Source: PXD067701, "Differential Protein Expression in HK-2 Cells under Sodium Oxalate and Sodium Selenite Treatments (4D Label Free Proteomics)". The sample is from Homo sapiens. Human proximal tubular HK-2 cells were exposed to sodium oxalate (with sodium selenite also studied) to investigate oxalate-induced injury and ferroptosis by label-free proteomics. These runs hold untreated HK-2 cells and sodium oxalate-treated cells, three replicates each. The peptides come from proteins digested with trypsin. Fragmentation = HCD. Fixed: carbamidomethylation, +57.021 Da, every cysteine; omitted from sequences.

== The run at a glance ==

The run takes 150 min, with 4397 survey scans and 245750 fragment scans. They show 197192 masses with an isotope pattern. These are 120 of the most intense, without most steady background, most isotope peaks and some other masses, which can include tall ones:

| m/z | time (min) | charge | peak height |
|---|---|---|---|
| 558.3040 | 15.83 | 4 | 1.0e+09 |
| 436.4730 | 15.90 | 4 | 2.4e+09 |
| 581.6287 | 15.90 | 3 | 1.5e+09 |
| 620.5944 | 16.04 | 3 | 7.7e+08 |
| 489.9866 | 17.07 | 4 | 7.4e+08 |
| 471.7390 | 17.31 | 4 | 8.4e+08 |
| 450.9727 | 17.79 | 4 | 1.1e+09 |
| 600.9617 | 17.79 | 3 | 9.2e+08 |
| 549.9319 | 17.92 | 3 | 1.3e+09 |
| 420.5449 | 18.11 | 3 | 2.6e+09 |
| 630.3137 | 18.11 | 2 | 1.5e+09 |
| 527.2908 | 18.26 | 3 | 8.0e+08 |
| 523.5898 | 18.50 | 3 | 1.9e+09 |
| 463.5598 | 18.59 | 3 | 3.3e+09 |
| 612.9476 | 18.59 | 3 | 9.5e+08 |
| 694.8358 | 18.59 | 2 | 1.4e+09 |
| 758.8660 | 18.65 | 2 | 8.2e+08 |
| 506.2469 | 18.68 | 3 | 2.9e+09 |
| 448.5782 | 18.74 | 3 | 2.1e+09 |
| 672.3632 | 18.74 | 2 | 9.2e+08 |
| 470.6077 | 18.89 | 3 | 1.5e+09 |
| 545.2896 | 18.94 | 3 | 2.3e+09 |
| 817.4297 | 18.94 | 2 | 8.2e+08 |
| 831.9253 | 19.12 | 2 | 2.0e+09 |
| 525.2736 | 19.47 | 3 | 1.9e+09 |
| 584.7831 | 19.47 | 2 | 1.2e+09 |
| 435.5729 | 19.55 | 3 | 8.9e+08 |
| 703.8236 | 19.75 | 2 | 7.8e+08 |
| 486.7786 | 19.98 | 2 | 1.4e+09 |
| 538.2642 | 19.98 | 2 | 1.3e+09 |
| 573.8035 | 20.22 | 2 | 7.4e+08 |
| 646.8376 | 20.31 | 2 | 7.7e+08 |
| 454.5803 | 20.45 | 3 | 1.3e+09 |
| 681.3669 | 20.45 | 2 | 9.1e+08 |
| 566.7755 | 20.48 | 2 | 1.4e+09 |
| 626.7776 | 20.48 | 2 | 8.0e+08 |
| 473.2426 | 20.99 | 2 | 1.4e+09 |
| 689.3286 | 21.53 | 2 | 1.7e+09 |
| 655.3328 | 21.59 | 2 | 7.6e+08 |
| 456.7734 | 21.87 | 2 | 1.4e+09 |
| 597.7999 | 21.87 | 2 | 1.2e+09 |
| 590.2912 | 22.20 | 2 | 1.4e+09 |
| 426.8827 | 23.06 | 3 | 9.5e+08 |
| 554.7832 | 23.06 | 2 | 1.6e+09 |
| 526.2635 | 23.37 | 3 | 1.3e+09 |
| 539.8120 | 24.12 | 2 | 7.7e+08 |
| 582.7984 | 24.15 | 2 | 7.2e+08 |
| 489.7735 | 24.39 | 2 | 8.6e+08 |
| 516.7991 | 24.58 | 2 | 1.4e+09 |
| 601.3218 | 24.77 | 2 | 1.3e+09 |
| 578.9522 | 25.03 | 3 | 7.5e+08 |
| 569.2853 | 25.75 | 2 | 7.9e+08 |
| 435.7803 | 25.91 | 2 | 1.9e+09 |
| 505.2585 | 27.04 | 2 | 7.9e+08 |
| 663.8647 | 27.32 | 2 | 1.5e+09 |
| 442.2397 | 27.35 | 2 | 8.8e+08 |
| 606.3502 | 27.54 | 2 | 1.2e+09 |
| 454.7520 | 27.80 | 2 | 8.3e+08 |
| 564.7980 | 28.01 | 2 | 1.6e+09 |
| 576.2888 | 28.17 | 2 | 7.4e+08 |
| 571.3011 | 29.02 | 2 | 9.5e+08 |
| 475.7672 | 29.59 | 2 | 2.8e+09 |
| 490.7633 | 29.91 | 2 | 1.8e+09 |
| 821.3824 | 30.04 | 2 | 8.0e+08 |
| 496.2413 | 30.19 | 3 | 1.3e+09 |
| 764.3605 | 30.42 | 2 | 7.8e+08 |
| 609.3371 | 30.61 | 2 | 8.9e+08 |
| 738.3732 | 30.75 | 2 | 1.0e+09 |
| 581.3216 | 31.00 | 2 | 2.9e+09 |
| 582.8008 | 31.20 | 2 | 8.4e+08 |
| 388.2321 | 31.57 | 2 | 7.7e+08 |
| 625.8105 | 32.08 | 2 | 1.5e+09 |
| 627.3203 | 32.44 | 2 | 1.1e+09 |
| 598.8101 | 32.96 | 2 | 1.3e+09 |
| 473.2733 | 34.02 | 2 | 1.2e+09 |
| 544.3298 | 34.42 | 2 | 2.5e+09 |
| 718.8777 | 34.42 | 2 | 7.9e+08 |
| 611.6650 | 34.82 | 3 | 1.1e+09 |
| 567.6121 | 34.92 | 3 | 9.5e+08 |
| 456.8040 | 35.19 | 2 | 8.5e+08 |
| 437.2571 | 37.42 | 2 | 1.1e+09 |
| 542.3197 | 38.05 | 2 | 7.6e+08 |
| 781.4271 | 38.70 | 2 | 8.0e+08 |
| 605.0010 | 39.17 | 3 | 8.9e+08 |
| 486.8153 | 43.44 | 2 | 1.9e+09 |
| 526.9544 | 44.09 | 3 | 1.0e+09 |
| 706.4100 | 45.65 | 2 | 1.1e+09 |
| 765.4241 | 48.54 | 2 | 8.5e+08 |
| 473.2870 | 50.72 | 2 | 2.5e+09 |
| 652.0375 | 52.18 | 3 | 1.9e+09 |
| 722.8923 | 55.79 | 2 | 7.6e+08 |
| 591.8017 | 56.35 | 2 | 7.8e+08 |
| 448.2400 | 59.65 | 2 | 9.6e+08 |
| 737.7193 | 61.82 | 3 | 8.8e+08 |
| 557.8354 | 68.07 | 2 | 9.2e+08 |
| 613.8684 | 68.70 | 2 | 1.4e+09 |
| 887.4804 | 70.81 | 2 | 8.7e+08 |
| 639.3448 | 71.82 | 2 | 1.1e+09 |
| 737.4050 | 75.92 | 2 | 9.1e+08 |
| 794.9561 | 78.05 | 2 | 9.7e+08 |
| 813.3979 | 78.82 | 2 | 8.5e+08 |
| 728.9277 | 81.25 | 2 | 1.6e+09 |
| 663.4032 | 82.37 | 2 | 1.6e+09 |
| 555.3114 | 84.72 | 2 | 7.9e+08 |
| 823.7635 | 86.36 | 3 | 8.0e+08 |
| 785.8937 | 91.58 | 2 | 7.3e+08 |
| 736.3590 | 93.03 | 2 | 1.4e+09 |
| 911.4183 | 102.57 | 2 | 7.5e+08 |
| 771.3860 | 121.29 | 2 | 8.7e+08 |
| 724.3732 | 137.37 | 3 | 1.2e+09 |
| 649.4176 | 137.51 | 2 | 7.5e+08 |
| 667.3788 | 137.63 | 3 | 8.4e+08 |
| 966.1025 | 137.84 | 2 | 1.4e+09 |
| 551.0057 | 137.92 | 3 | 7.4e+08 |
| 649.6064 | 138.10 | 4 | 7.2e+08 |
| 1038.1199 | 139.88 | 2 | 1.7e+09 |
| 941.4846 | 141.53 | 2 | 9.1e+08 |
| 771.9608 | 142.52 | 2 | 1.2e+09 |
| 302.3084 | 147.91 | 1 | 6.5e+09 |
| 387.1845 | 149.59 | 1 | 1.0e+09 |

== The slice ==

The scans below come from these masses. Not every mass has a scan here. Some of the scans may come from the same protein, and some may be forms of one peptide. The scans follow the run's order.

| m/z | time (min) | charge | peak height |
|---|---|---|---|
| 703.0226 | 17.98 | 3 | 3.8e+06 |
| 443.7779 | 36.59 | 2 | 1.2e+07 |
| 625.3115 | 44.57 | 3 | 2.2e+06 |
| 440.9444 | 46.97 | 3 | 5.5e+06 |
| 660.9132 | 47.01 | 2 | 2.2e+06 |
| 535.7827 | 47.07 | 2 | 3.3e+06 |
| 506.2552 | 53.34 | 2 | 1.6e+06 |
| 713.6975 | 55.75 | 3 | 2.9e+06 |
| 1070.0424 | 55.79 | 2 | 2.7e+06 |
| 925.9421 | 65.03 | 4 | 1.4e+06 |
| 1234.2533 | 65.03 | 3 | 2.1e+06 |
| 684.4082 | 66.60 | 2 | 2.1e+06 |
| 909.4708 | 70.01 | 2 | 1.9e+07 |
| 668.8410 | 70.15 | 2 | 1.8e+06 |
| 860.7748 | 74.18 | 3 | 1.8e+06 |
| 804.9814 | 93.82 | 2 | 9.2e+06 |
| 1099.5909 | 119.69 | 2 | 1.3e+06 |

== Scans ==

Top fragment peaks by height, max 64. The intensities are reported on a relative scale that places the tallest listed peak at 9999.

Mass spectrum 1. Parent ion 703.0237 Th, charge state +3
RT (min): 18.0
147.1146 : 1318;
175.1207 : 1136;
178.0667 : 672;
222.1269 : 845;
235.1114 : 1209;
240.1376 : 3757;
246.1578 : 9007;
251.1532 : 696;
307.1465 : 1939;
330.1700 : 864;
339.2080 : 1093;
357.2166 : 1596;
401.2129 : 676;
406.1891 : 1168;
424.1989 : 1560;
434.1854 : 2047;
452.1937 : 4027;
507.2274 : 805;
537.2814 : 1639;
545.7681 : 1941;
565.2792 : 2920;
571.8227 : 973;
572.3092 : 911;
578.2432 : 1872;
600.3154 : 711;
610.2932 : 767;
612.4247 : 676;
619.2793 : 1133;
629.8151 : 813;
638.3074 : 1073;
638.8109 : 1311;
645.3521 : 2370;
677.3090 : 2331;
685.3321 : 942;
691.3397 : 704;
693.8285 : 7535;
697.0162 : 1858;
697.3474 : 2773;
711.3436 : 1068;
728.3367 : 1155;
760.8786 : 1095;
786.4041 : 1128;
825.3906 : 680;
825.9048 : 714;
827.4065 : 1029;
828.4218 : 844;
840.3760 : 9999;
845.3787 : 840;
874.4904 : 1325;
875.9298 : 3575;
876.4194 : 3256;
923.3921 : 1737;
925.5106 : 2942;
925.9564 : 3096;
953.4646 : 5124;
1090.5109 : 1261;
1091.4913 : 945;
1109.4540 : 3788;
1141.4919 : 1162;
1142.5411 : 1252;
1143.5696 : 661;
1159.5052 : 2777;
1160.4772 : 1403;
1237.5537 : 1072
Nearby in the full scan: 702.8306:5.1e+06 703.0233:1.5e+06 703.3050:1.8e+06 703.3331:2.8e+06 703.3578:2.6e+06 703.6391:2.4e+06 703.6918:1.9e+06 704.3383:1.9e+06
Annotated peaks:
  147.1146 y1 +K
  307.1465 y2 +C
  507.2274 y4 +AE
  923.3921 y8
  1109.4540 y10 +GE
  1237.5537 y11 +K
  619.2793 y11²⁺
  711.3436 y13²⁺ +AL
  760.8786 y14²⁺ +V
  825.3906 y15²⁺ +E
  875.9298 y16²⁺ +T
  357.2166 b3 +EKV
  240.1376 b2-H2O
  339.2080 b3-H2O
  697.0162 p-H2O³⁺
  697.3474 p-NH3³⁺
  330.1700 int. VTE
Suggested sequence: EKVTEVALKGEGTEEAECK, 99%

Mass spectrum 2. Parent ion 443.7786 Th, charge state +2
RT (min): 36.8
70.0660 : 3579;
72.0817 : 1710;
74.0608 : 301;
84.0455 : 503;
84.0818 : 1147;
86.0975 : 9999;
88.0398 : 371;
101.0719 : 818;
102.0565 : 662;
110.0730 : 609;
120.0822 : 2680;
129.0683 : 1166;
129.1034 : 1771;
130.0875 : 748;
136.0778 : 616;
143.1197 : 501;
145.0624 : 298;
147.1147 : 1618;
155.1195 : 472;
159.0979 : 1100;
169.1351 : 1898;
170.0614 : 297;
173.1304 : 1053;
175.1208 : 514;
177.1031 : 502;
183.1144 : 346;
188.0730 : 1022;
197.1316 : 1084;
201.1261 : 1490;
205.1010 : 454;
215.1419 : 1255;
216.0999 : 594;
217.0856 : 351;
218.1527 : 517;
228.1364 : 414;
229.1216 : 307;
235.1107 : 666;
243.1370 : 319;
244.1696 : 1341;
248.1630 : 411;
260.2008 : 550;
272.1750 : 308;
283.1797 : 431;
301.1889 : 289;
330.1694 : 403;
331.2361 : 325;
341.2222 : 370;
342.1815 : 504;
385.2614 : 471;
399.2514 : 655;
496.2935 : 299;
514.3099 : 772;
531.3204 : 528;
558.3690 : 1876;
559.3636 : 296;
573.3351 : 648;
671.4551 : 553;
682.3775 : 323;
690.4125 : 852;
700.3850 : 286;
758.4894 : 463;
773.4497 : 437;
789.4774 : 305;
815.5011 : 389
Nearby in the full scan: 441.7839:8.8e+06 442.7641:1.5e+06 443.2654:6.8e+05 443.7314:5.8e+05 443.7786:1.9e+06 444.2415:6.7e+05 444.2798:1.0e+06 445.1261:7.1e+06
Annotated peaks:
  147.1147 y1 +K
  218.1527 y2 +A
  331.2361 y3 +L
  558.3690 y5 +LN
  671.4551 y6 +L
  758.4894 y7 +S
  815.5011 y8 +G
  129.0683 b2 +AG
  216.0999 b3 +S
  129.1034 y1-H2O
  130.0875 y1-NH3
  201.1261 y2-NH3
  399.2514 y8-H2O²⁺
  101.0719 a2
  341.2222 int. LLN
  84.0818 imm(K-NH3)
  86.0975 imm(L/I)
Suggested sequence: AGSLLNLAK, 99%

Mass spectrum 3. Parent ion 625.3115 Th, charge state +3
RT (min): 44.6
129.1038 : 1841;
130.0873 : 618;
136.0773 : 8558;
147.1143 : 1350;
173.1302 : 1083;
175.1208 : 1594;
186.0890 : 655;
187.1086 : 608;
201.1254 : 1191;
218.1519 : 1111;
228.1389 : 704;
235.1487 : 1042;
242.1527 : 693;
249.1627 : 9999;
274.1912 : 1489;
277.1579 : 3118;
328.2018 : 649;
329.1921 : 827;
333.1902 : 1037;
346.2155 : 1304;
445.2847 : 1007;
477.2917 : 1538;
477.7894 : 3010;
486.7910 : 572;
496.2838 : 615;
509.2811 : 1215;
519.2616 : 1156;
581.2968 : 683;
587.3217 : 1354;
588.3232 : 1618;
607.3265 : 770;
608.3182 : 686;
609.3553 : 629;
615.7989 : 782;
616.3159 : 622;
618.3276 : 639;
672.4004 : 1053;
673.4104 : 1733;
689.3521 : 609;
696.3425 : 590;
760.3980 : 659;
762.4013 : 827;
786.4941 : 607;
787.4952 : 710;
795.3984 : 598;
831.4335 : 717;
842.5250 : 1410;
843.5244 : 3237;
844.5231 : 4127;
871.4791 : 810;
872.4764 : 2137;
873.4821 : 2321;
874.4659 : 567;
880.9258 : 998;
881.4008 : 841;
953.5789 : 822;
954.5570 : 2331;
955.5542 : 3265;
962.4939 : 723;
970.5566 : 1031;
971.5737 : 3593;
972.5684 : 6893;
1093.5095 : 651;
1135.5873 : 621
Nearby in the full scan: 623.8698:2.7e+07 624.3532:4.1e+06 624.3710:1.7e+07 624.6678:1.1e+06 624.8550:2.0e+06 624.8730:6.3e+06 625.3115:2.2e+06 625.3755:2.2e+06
Annotated peaks:
  175.1208 y1 +R
  333.1902 y3 +GT
  519.2616 y5 +AD
  618.3276 y6 +V
  689.3521 y7 +A
  760.3980 y8 +A
  831.4335 y9 +A
  962.4939 y10 +M
  1093.5095 y11 +M
  615.7989 y12²⁺ +H
  880.9258 y17²⁺
  201.1254 b2 +LS
  173.1302 a2
Suggested sequence: LSESQVHMMAAAVADGTR, 90%

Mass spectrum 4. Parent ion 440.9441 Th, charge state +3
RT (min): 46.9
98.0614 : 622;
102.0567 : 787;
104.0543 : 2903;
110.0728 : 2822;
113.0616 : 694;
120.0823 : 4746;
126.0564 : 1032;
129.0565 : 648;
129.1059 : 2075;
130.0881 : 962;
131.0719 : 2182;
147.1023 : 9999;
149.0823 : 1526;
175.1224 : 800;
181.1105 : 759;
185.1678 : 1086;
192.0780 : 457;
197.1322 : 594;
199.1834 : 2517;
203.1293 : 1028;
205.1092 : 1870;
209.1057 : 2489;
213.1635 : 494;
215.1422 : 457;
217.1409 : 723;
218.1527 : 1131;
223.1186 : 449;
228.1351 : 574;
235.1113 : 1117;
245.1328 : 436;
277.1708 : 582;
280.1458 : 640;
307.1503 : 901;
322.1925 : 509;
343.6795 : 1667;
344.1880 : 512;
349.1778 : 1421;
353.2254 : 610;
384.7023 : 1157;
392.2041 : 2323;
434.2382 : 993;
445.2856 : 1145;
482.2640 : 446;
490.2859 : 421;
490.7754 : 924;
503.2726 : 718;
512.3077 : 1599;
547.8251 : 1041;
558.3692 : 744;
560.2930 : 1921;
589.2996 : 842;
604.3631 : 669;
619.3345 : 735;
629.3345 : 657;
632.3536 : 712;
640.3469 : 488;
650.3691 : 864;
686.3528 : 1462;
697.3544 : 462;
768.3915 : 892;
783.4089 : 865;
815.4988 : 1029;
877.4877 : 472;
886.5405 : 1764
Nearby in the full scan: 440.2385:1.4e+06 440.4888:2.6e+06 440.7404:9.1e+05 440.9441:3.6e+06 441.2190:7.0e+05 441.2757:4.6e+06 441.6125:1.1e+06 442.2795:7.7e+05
Relative to scan 2, the neutral mass is about 434.27 Da heavier. Shared peaks include scan 2's y2, y5 and y8. Shifted by that mass: that scan's b3 to 650.3691 (b7 here).
Annotated peaks:
  218.1527 y2 +AK
  445.2856 y4 +NL
  558.3692 y5 +L
  815.4988 y8 +GSL
  886.5405 y9 +A
  512.3077 y10²⁺ +H
  547.8251 y11²⁺ +A
  604.3631 y12²⁺ +I
  650.3691 b7
  130.0881 y1-NH3
  632.3536 b7-H2O
  199.1834 a2
  280.1458 int. AHA
  322.1925 int. IAH
  110.0728 imm(H)
Suggested sequence: LIAHAGSLLNLAK, 99%
Further peaks fit a co-eluting peptide: EKLEFMLVAHGPVCK [z=4] - y4 503.2726, y5 560.2930, y6 697.3544, y7 768.3915

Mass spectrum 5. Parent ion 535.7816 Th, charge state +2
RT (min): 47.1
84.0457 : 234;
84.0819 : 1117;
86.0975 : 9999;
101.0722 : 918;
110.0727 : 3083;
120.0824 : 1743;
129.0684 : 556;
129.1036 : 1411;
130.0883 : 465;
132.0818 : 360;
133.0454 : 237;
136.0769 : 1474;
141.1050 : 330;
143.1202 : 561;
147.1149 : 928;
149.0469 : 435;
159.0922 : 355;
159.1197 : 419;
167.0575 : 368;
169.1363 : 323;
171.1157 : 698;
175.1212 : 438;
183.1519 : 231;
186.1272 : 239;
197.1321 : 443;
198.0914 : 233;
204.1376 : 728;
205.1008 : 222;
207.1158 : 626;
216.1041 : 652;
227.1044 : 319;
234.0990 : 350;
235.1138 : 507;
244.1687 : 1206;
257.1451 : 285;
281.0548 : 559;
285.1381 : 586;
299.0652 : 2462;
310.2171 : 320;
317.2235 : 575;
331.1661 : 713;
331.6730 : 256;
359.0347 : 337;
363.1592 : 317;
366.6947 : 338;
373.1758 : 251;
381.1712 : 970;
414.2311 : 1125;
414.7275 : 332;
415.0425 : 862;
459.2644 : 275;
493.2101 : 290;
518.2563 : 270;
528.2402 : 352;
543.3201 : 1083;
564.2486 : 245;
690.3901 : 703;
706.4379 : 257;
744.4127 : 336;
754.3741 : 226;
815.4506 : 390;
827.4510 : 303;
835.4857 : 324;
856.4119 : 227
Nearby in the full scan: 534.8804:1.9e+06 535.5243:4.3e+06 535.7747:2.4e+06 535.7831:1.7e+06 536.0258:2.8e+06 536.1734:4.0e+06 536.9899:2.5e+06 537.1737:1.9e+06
Annotated peaks:
  147.1149 y1 +K
  204.1376 y2 +G
  317.2235 y3 +L
  543.3201 y5 +PE
  690.3901 y6 +F
  827.4510 y7 +H
  414.2311 y7²⁺
  381.1712 b3 +GWH
  528.2402 b4 +F
  129.1036 y1-H2O
  130.0883 y1-NH3
  186.1272 y2-H2O
  363.1592 b3-H2O
  143.1202 int. LG-CO
  171.1157 int. LG
  227.1044 int. PE
  257.1451 int. HF-CO
  285.1381 int. HF
  84.0457 imm(E-H2O)
  84.0819 imm(K-NH3)
  86.0975 imm(L/I)
  110.0727 imm(H)
  120.0824 imm(F)
  159.0922 imm(W)
Suggested sequence: GWHFPELGK, 99%

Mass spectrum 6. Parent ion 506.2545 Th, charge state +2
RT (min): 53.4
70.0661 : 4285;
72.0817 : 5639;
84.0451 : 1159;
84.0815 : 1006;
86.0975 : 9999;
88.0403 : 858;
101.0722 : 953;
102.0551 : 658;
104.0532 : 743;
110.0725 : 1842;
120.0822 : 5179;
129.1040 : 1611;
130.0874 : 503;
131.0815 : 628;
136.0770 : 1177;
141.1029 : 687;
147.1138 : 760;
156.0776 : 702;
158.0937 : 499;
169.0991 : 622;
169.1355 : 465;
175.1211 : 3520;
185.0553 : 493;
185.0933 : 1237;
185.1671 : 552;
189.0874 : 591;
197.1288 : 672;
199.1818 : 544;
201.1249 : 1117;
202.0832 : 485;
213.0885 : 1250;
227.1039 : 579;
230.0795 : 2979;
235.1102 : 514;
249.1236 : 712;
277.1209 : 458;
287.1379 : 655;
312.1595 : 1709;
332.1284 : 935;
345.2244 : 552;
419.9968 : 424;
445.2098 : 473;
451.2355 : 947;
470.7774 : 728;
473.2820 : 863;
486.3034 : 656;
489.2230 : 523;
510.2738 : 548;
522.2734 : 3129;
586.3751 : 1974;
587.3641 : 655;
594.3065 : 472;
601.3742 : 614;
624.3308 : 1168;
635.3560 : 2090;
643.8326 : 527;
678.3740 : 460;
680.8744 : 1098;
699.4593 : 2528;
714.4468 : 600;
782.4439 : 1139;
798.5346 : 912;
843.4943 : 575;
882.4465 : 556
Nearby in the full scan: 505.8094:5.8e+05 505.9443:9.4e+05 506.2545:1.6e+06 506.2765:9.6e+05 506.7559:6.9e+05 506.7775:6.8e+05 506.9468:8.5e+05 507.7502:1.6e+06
Annotated peaks:
  175.1211 y1 +R
  451.2355 y3 +FE
  522.2734 y4 +A
  635.3560 y5 +L
  230.0795 b2 +DN
  158.0937 y1-NH3
  287.1379 y2-NH3
  88.0403 a1
  202.0832 a2
  84.0451 imm(E-H2O)
  86.0975 imm(L/I)
  102.0551 imm(E)
  120.0822 imm(F)
Suggested sequence: DNFLAFER, 99%

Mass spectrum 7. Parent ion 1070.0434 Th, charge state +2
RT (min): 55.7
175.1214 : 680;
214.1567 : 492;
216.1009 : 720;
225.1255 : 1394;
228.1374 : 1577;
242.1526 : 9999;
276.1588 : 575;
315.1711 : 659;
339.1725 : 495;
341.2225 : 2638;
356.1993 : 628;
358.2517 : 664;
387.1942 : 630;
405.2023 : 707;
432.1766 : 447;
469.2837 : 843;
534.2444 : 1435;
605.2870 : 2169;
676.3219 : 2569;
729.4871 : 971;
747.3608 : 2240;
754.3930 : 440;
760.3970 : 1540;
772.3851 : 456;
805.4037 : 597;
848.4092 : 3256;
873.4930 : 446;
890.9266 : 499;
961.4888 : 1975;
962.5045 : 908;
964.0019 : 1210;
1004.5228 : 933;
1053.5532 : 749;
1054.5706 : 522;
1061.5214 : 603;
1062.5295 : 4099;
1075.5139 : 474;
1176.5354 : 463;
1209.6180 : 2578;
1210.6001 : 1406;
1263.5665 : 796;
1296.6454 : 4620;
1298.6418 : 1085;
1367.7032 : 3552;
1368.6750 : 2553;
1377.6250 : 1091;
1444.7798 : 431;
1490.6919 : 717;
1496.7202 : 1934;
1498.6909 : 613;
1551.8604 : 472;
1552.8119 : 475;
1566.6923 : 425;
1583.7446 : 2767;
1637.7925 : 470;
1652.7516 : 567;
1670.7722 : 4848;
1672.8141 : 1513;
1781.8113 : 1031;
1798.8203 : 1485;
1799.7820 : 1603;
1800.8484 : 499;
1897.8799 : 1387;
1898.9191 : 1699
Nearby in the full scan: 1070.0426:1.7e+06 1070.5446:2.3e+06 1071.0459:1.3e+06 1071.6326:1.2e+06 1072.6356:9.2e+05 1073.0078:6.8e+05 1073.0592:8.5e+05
Annotated peaks:
  276.1588 y2 +EK
  405.2023 y3 +E
  534.2444 y4 +E
  605.2870 y5 +A
  676.3219 y6 +A
  747.3608 y7 +A
  848.4092 y8 +T
  961.4888 y9 +L
  1062.5295 y10 +T
  1209.6180 y11 +F
  1296.6454 y12 +S
  1367.7032 y13 +A
  1496.7202 y14 +E
  1583.7446 y15 +S
  1670.7722 y16 +S
  1798.8203 y17 +Q
  1897.8799 y18 +V
  242.1526 b2 +IQ
  341.2225 b3 +V
  469.2837 b4 +Q
  772.3851 b7 +SSE
  387.1942 y3-H2O
  1566.6923 y15-NH3
  1652.7516 y16-H2O
  1781.8113 y17-NH3
  890.9266 y17-H2O²⁺
  225.1255 b2-NH3
  754.3930 b7-H2O
  214.1567 a2
  1061.5214 p-NH3²⁺
  216.1009 int. QS
  228.1374 int. QV
  315.1711 int. VQS
  356.1993 int. QVQ
  432.1766 int. QSSE
Suggested sequence: IQVQSSEASFTLTAAAEEEK, 99%

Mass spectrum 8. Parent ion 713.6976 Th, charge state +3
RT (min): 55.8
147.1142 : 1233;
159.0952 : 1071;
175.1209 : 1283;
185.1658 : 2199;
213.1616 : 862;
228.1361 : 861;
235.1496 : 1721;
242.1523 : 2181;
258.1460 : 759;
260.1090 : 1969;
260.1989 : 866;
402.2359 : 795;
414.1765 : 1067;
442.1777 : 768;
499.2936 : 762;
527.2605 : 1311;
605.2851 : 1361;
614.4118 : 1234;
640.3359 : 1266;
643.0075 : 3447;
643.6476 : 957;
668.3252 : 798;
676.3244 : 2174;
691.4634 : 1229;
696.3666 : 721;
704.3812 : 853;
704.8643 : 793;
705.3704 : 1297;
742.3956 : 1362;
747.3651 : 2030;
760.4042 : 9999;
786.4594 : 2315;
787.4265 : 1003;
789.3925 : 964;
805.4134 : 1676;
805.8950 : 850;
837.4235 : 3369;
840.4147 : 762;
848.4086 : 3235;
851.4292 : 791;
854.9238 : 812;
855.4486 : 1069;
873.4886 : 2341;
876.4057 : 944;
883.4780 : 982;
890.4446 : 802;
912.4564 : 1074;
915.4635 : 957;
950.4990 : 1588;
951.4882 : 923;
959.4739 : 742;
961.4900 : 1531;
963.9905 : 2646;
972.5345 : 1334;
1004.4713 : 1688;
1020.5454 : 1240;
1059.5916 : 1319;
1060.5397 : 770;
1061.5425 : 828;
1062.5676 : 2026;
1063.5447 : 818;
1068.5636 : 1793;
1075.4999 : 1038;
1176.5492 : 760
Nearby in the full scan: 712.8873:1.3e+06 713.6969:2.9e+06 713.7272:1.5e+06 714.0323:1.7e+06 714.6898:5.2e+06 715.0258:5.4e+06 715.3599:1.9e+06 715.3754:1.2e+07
The same neutral mass as scan 7, in a different charge state and at about the same time. Recurring here: that scan's b2, y5, y6, y7, y8 and y9.
Annotated peaks:
  147.1142 y1 +K
  605.2851 y5
  676.3244 y6 +A
  747.3651 y7 +A
  848.4086 y8 +T
  961.4900 y9 +L
  242.1523 b2 +IQ
  258.1460 y2-H2O
  912.4564 b9-H2O
Suggested sequence: IQVQSSEASFTLTAAAEEEK, 90%
Further peaks fit a co-eluting peptide: YVELFLNSTAGASGGAYEHR [z=3] - y1 175.1209, y8 876.4057, y10 1004.4713, y11 1075.4999, y12 1176.5492

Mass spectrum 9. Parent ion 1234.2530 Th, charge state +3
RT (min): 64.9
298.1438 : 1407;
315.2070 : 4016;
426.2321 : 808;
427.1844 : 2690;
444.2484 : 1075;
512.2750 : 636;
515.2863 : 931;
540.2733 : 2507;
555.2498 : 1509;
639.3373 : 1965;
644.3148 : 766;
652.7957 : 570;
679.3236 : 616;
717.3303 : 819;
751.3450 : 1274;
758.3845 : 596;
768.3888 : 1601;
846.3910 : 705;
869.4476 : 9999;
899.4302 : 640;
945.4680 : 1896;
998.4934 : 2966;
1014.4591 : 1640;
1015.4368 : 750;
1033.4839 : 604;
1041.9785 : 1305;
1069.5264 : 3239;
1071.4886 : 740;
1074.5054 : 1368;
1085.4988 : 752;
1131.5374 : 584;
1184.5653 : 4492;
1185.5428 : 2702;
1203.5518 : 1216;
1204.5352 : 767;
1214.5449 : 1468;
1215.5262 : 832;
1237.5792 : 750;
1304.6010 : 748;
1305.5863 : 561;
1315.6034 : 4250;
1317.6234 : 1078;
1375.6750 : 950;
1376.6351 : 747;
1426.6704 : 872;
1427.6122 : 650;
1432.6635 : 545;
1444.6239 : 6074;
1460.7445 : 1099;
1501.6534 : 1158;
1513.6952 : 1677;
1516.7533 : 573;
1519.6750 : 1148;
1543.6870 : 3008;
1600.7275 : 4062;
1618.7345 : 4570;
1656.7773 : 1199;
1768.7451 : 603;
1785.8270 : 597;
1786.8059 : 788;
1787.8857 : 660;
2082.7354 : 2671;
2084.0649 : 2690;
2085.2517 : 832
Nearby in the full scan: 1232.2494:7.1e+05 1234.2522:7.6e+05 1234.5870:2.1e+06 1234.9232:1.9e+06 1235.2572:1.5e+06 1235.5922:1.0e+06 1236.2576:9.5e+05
Annotated peaks:
  315.2070 y3 +PAK
  444.2484 y4 +E
  515.2863 y5 +A
  644.3148 y6 +E
  869.4476 y8 +PQ
  998.4934 y9 +E
  1069.5264 y10 +A
  1184.5653 y11 +D
  1315.6034 y12 +M
  1444.6239 y13 +E
  1543.6870 y14 +V
  1656.7773 y15 +L
  1785.8270 y16 +E
  1041.9785 y19²⁺ +PAE
  717.3303 b6
  846.3910 b7 +E
  945.4680 b8 +V
  1074.5054 b9 +E
  1203.5518 b10 +E
  1304.6010 b11 +T
  652.7957 b11²⁺
  1432.6635 b13 +AG
  1519.6750 b14 +S
  1618.7345 b15 +V
  1786.8059 b17 +PA
  426.2321 y4-H2O
  1427.6122 y13-NH3
  1033.4839 y19-NH3²⁺
  1305.5863 y25-NH3²⁺
  1185.5428 b10-H2O
  679.3236 b12-H2O²⁺
  1501.6534 b14-H2O
  751.3450 b14-H2O²⁺
  1600.7275 b15-H2O
  1014.4591 b19-NH3²⁺
  298.1438 int. PAE
  427.1844 int. PAEE
  540.2733 int. PAEEL
  639.3373 int. PAEELV
Suggested sequence: TEEQKTEVEETAGSVPAEELVEMDAEPQEAEPAK, 99%

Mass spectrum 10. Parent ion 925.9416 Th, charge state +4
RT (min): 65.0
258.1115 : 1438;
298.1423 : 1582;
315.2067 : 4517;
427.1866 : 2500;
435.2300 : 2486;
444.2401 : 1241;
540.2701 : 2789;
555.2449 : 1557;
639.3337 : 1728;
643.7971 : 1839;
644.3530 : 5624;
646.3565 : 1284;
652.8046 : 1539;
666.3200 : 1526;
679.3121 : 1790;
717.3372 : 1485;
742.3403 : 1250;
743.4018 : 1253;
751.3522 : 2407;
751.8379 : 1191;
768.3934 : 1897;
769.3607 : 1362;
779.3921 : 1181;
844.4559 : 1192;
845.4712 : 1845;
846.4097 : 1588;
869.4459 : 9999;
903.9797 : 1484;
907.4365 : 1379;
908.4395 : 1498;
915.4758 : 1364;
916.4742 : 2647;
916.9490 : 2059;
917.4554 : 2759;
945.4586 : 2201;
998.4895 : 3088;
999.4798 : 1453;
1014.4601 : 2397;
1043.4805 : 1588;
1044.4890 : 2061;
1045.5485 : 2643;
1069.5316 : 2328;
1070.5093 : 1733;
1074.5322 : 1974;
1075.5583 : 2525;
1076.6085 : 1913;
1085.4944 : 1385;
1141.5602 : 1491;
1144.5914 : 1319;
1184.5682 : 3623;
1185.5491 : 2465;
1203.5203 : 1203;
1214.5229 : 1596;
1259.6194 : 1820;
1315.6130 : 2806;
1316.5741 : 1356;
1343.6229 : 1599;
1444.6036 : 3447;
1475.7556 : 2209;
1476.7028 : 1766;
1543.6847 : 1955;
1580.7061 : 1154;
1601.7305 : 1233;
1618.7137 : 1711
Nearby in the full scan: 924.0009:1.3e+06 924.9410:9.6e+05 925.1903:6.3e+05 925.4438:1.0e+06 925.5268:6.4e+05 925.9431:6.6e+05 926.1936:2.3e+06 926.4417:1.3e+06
Same neutral mass as scan 9, at another charge and at about the same time. Recurring here: scan 9's b15, y3, y4, y8, y9, y10, y13 and y14.
Annotated peaks:
  315.2067 y3 +PAK
  444.2401 y4 +E
  869.4459 y8
  435.2300 y8²⁺
  998.4895 y9 +E
  1069.5316 y10 +A
  1444.6036 y13 +EMD
  1543.6847 y14 +V
  717.3372 b6
  945.4586 b8 +EV
  1203.5203 b10 +EE
  652.8046 b11²⁺ +T
  1618.7137 b15
  1316.5741 b24²⁺
  1185.5491 b10-H2O
  643.7971 b11-H2O²⁺
  679.3121 b12-H2O²⁺
  751.8379 b14-NH3²⁺
  1601.7305 b15-NH3
  1014.4601 b19-NH3²⁺
  1070.5093 b20-H2O²⁺
  1184.5682 b22-H2O²⁺
  1343.6229 b25-NH3²⁺
  917.4554 a8
  298.1423 int. PAE
  540.2701 int. PAEEL
  555.2449 int. PQEAE
  639.3337 int. PAEELV
Suggested sequence: TEEQKTEVEETAGSVPAEELVEMDAEPQEAEPAK, 90%

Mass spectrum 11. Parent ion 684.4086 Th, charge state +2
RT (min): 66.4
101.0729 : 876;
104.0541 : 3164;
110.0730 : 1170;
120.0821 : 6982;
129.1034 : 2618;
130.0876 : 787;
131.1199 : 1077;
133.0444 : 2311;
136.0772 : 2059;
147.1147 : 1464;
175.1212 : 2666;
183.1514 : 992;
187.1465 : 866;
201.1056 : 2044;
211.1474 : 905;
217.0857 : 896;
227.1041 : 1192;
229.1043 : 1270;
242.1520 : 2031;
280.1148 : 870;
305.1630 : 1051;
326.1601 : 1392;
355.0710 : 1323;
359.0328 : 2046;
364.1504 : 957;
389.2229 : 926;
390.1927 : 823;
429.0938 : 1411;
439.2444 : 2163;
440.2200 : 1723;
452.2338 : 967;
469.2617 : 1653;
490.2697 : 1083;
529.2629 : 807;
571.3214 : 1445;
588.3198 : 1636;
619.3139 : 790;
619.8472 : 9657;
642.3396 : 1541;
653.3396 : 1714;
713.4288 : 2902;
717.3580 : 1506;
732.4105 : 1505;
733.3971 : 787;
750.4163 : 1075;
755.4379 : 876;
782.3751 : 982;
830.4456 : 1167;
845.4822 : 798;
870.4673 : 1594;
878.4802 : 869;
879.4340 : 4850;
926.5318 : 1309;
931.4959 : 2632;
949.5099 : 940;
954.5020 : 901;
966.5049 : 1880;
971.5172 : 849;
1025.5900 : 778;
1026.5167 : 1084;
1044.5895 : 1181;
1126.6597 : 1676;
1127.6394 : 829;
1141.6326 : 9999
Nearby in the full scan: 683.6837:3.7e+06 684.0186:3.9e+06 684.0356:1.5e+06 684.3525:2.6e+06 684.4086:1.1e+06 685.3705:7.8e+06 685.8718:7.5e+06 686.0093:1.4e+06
Annotated peaks:
  147.1147 y1 +K
  390.1927 y4 +DGA
  713.4288 y7 +PII
  926.5318 y9 +NV
  1025.5900 y10 +V
  1126.6597 y11 +T
  242.1520 b2 +LQ
  129.1034 y1-H2O
  130.0876 y1-NH3
  101.0729 imm(Q)
Suggested sequence: LQTVNVPIIDGAK, 75%

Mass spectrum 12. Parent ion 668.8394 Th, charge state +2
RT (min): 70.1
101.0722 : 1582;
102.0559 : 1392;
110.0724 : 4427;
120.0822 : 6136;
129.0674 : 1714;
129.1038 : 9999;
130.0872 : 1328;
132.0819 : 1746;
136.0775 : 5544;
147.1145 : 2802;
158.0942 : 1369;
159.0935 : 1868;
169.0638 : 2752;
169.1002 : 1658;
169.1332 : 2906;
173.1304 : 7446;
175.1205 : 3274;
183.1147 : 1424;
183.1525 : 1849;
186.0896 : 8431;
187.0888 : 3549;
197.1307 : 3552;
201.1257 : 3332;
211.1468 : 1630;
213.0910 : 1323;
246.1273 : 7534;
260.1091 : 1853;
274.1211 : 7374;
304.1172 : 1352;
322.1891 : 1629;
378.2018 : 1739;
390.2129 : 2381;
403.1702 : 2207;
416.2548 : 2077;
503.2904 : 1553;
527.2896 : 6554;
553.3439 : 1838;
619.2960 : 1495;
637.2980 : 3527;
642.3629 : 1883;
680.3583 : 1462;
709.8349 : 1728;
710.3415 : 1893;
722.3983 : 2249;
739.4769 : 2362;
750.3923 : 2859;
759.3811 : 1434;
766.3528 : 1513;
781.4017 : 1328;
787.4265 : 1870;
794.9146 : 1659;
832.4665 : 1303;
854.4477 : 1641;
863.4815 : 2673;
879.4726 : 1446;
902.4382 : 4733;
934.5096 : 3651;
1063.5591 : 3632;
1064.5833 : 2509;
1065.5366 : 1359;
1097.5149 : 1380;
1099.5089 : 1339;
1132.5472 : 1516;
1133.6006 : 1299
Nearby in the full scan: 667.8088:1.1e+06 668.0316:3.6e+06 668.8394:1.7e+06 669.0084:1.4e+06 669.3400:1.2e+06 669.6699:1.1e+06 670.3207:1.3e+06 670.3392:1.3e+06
Annotated peaks:
  147.1145 y1 +K
  378.2018 y4 +GSS
  637.2980 y6 +CV
  750.3923 y7 +I
  863.4815 y8 +L
  934.5096 y9 +A
  1063.5591 y10 +E
  274.1211 b2 +SW
  403.1702 b3 +E
  129.1038 y1-H2O
  130.0872 y1-NH3
  619.2960 y6-H2O
  246.1273 a2
  102.0559 imm(E)
  159.0935 imm(W)
Suggested sequence: SWEALICVGSSK, 99%

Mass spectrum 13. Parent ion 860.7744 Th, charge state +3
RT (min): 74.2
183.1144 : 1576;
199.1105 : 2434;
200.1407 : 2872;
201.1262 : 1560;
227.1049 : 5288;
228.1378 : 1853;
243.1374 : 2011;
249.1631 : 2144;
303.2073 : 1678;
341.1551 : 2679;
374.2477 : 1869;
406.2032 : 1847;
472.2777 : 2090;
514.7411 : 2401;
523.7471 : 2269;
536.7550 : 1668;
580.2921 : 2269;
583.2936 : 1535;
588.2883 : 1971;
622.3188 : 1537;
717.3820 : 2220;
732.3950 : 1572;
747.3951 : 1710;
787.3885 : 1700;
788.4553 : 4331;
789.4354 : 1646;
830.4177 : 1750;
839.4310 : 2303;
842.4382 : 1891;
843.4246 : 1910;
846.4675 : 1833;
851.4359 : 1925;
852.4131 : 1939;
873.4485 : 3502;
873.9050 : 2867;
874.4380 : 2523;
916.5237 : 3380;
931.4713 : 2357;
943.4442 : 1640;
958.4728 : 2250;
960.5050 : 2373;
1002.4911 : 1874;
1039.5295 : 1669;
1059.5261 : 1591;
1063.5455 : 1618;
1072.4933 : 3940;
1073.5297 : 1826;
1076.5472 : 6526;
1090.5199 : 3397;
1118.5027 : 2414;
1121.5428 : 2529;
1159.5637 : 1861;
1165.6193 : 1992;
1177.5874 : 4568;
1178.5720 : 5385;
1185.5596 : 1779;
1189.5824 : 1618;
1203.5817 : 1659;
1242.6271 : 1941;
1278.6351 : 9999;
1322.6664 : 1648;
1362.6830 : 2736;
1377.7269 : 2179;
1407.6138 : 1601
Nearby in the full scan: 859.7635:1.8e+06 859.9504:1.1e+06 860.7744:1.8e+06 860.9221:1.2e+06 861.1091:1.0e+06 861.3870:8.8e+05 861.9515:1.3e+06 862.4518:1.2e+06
Annotated peaks:
  303.2073 y3 +GVK
  374.2477 y4 +A
  788.4553 y8
  916.5237 y9 +Q
  1076.5472 y10 +C
  1177.5874 y11 +T
  1278.6351 y12 +T
  1377.7269 y13 +V
  228.1378 b2 +QV
  787.3885 b7
  874.4380 b8 +S
  1203.5817 b11 +SEL
  1059.5261 y10-NH3
  1159.5637 y11-H2O
  580.2921 y11-H2O²⁺
  943.4442 b9-H2O
  1072.4933 b10-H2O
  1185.5596 b11-H2O
  200.1407 a2
Suggested sequence: QVTESIESSELVTTCQAETLAGVK, 90%

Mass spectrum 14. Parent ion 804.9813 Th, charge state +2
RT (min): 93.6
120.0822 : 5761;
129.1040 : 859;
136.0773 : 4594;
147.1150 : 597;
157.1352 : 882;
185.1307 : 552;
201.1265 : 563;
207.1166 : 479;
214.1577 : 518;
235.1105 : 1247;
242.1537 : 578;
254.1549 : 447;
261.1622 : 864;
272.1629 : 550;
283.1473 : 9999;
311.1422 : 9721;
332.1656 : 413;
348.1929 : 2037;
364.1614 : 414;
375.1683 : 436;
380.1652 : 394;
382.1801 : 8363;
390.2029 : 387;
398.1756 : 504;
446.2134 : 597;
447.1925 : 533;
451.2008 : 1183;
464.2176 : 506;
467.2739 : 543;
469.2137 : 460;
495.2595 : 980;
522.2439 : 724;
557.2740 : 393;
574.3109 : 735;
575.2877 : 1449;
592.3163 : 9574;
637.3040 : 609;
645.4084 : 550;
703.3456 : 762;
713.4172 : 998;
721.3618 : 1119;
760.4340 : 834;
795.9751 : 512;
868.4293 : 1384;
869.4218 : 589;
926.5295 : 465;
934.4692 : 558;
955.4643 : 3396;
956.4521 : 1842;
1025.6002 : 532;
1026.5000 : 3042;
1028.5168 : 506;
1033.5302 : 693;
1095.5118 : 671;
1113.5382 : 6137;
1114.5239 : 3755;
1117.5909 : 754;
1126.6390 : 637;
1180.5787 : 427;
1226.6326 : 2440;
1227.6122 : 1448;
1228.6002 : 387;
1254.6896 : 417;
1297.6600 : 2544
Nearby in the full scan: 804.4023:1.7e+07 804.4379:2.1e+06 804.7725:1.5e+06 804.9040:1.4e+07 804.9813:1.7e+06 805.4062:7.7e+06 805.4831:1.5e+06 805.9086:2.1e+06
Annotated peaks:
  147.1150 y1 +K
  390.2029 y4 +DGA
  713.4172 y7 +PII
  926.5295 y9 +NV
  1025.6002 y10 +V
  1126.6390 y11 +T
  1254.6896 y12 +Q
  242.1537 b2 +QL
  129.1040 y1-H2O
  201.1265 y2-NH3
  214.1577 a2
  795.9751 p-H2O²⁺
Suggested sequence: QLLQTVNVPIIDGAK, 90%
Further peaks fit a co-eluting peptide: VAEEHAPSIVFIDEIDAIGTKR [z=3] - y6 645.4084, y7 760.4340, b9 934.4692, b10 1033.5302, y10 1117.5909

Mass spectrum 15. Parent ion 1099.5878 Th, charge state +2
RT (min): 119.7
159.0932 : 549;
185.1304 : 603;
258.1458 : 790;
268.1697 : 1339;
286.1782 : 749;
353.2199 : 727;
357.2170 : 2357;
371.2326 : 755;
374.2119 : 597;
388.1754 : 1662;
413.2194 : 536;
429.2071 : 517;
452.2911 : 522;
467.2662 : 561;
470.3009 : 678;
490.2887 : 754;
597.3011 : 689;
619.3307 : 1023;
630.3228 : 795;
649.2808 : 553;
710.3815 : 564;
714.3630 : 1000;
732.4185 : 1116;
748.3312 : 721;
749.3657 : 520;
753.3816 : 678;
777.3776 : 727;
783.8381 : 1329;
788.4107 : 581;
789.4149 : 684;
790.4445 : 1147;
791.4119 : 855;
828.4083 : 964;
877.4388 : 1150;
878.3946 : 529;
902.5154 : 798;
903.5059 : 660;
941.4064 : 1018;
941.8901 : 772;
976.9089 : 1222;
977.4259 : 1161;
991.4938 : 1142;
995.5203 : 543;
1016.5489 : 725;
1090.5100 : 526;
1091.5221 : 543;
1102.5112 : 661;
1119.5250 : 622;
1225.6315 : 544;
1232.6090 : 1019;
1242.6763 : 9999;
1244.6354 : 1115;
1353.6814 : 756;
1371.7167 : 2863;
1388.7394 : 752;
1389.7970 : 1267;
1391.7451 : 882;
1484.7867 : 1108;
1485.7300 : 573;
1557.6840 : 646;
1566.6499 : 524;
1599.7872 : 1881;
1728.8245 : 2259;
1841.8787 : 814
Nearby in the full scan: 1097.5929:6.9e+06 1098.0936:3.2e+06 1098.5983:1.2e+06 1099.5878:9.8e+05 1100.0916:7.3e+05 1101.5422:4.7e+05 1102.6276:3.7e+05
Annotated peaks:
  490.2887 y4
  619.3307 y5 +E
  732.4185 y6 +L
  902.5154 y8 +GI
  1016.5489 y9 +N
  1242.6763 y11 +PE
  1371.7167 y12 +E
  1484.7867 y13 +L
  1599.7872 y14 +D
  1728.8245 y15 +E
  286.1782 b3 +VSV
  357.2170 b4 +A
  470.3009 b5 +I
  714.3630 b7 +ED
  1225.6315 y11-NH3
  1353.6814 y12-H2O
  791.4119 y14-H2O²⁺
  268.1697 b3-H2O
  452.2911 b5-H2O
  185.1304 int. AI
  258.1458 int. SVA
  371.2326 int. SVAI
Suggested sequence: VSVAIEDLEPENGILELETK, 99%

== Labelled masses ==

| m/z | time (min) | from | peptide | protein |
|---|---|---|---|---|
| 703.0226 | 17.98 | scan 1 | EKVTEVALKGEGTEEAECK | AKAP12 |
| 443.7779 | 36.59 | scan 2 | AGSLLNLAK | NOP58 |
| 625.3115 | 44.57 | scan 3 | LSESQVHMMAAAVADGTR | AKAP12 |
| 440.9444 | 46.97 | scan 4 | LIAHAGSLLNLAK | NOP58 |
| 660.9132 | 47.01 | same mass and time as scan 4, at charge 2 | LIAHAGSLLNLAK | NOP58 |
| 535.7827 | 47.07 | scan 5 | GWHFPELGK | NOP58 |
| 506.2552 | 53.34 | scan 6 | DNFLAFER | SCFD2 |
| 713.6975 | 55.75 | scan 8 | IQVQSSEASFTLTAAAEEEK | AKAP12 |
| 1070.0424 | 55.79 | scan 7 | IQVQSSEASFTLTAAAEEEK | AKAP12 |
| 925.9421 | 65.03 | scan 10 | TEEQKTEVEETAGSVPAEELVEMDAEPQEAEPAK | AKAP12 |
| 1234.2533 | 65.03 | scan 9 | TEEQKTEVEETAGSVPAEELVEMDAEPQEAEPAK | AKAP12 |
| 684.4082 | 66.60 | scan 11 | LQTVNVPIIDGAK (uncertain) | AKAP12, if the peptide is right |
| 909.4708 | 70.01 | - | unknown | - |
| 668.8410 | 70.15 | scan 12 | SWEALICVGSSK | AKAP12 |
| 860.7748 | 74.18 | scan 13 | QVTESIESSELVTTCQAETLAGVK | AKAP12 |
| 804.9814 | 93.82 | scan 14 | QLLQTVNVPIIDGAK | AKAP12 |
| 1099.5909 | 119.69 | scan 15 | VSVAIEDLEPENGILELETK | AKAP12 |

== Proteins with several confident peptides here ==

- Scans 1, 3, 7, 8, 9, 10, 12, 13, 14 and 15: 8 peptides of A-kinase anchor protein 12 (AKAP12, Q02952). These scans cover residues 428-461, 678-689, 884-901, 1125-1148, 1297-1315, 1373-1387, 1410-1429 and 1526-1545 of its 1782 residues. Scan 11 may belong here too.
- Scans 2, 4 and 5: 3 peptides of Nucleolar protein 58 (NOP58, Q9Y2X3). These scans cover residues 188-196 and 298-310 of its 529 residues.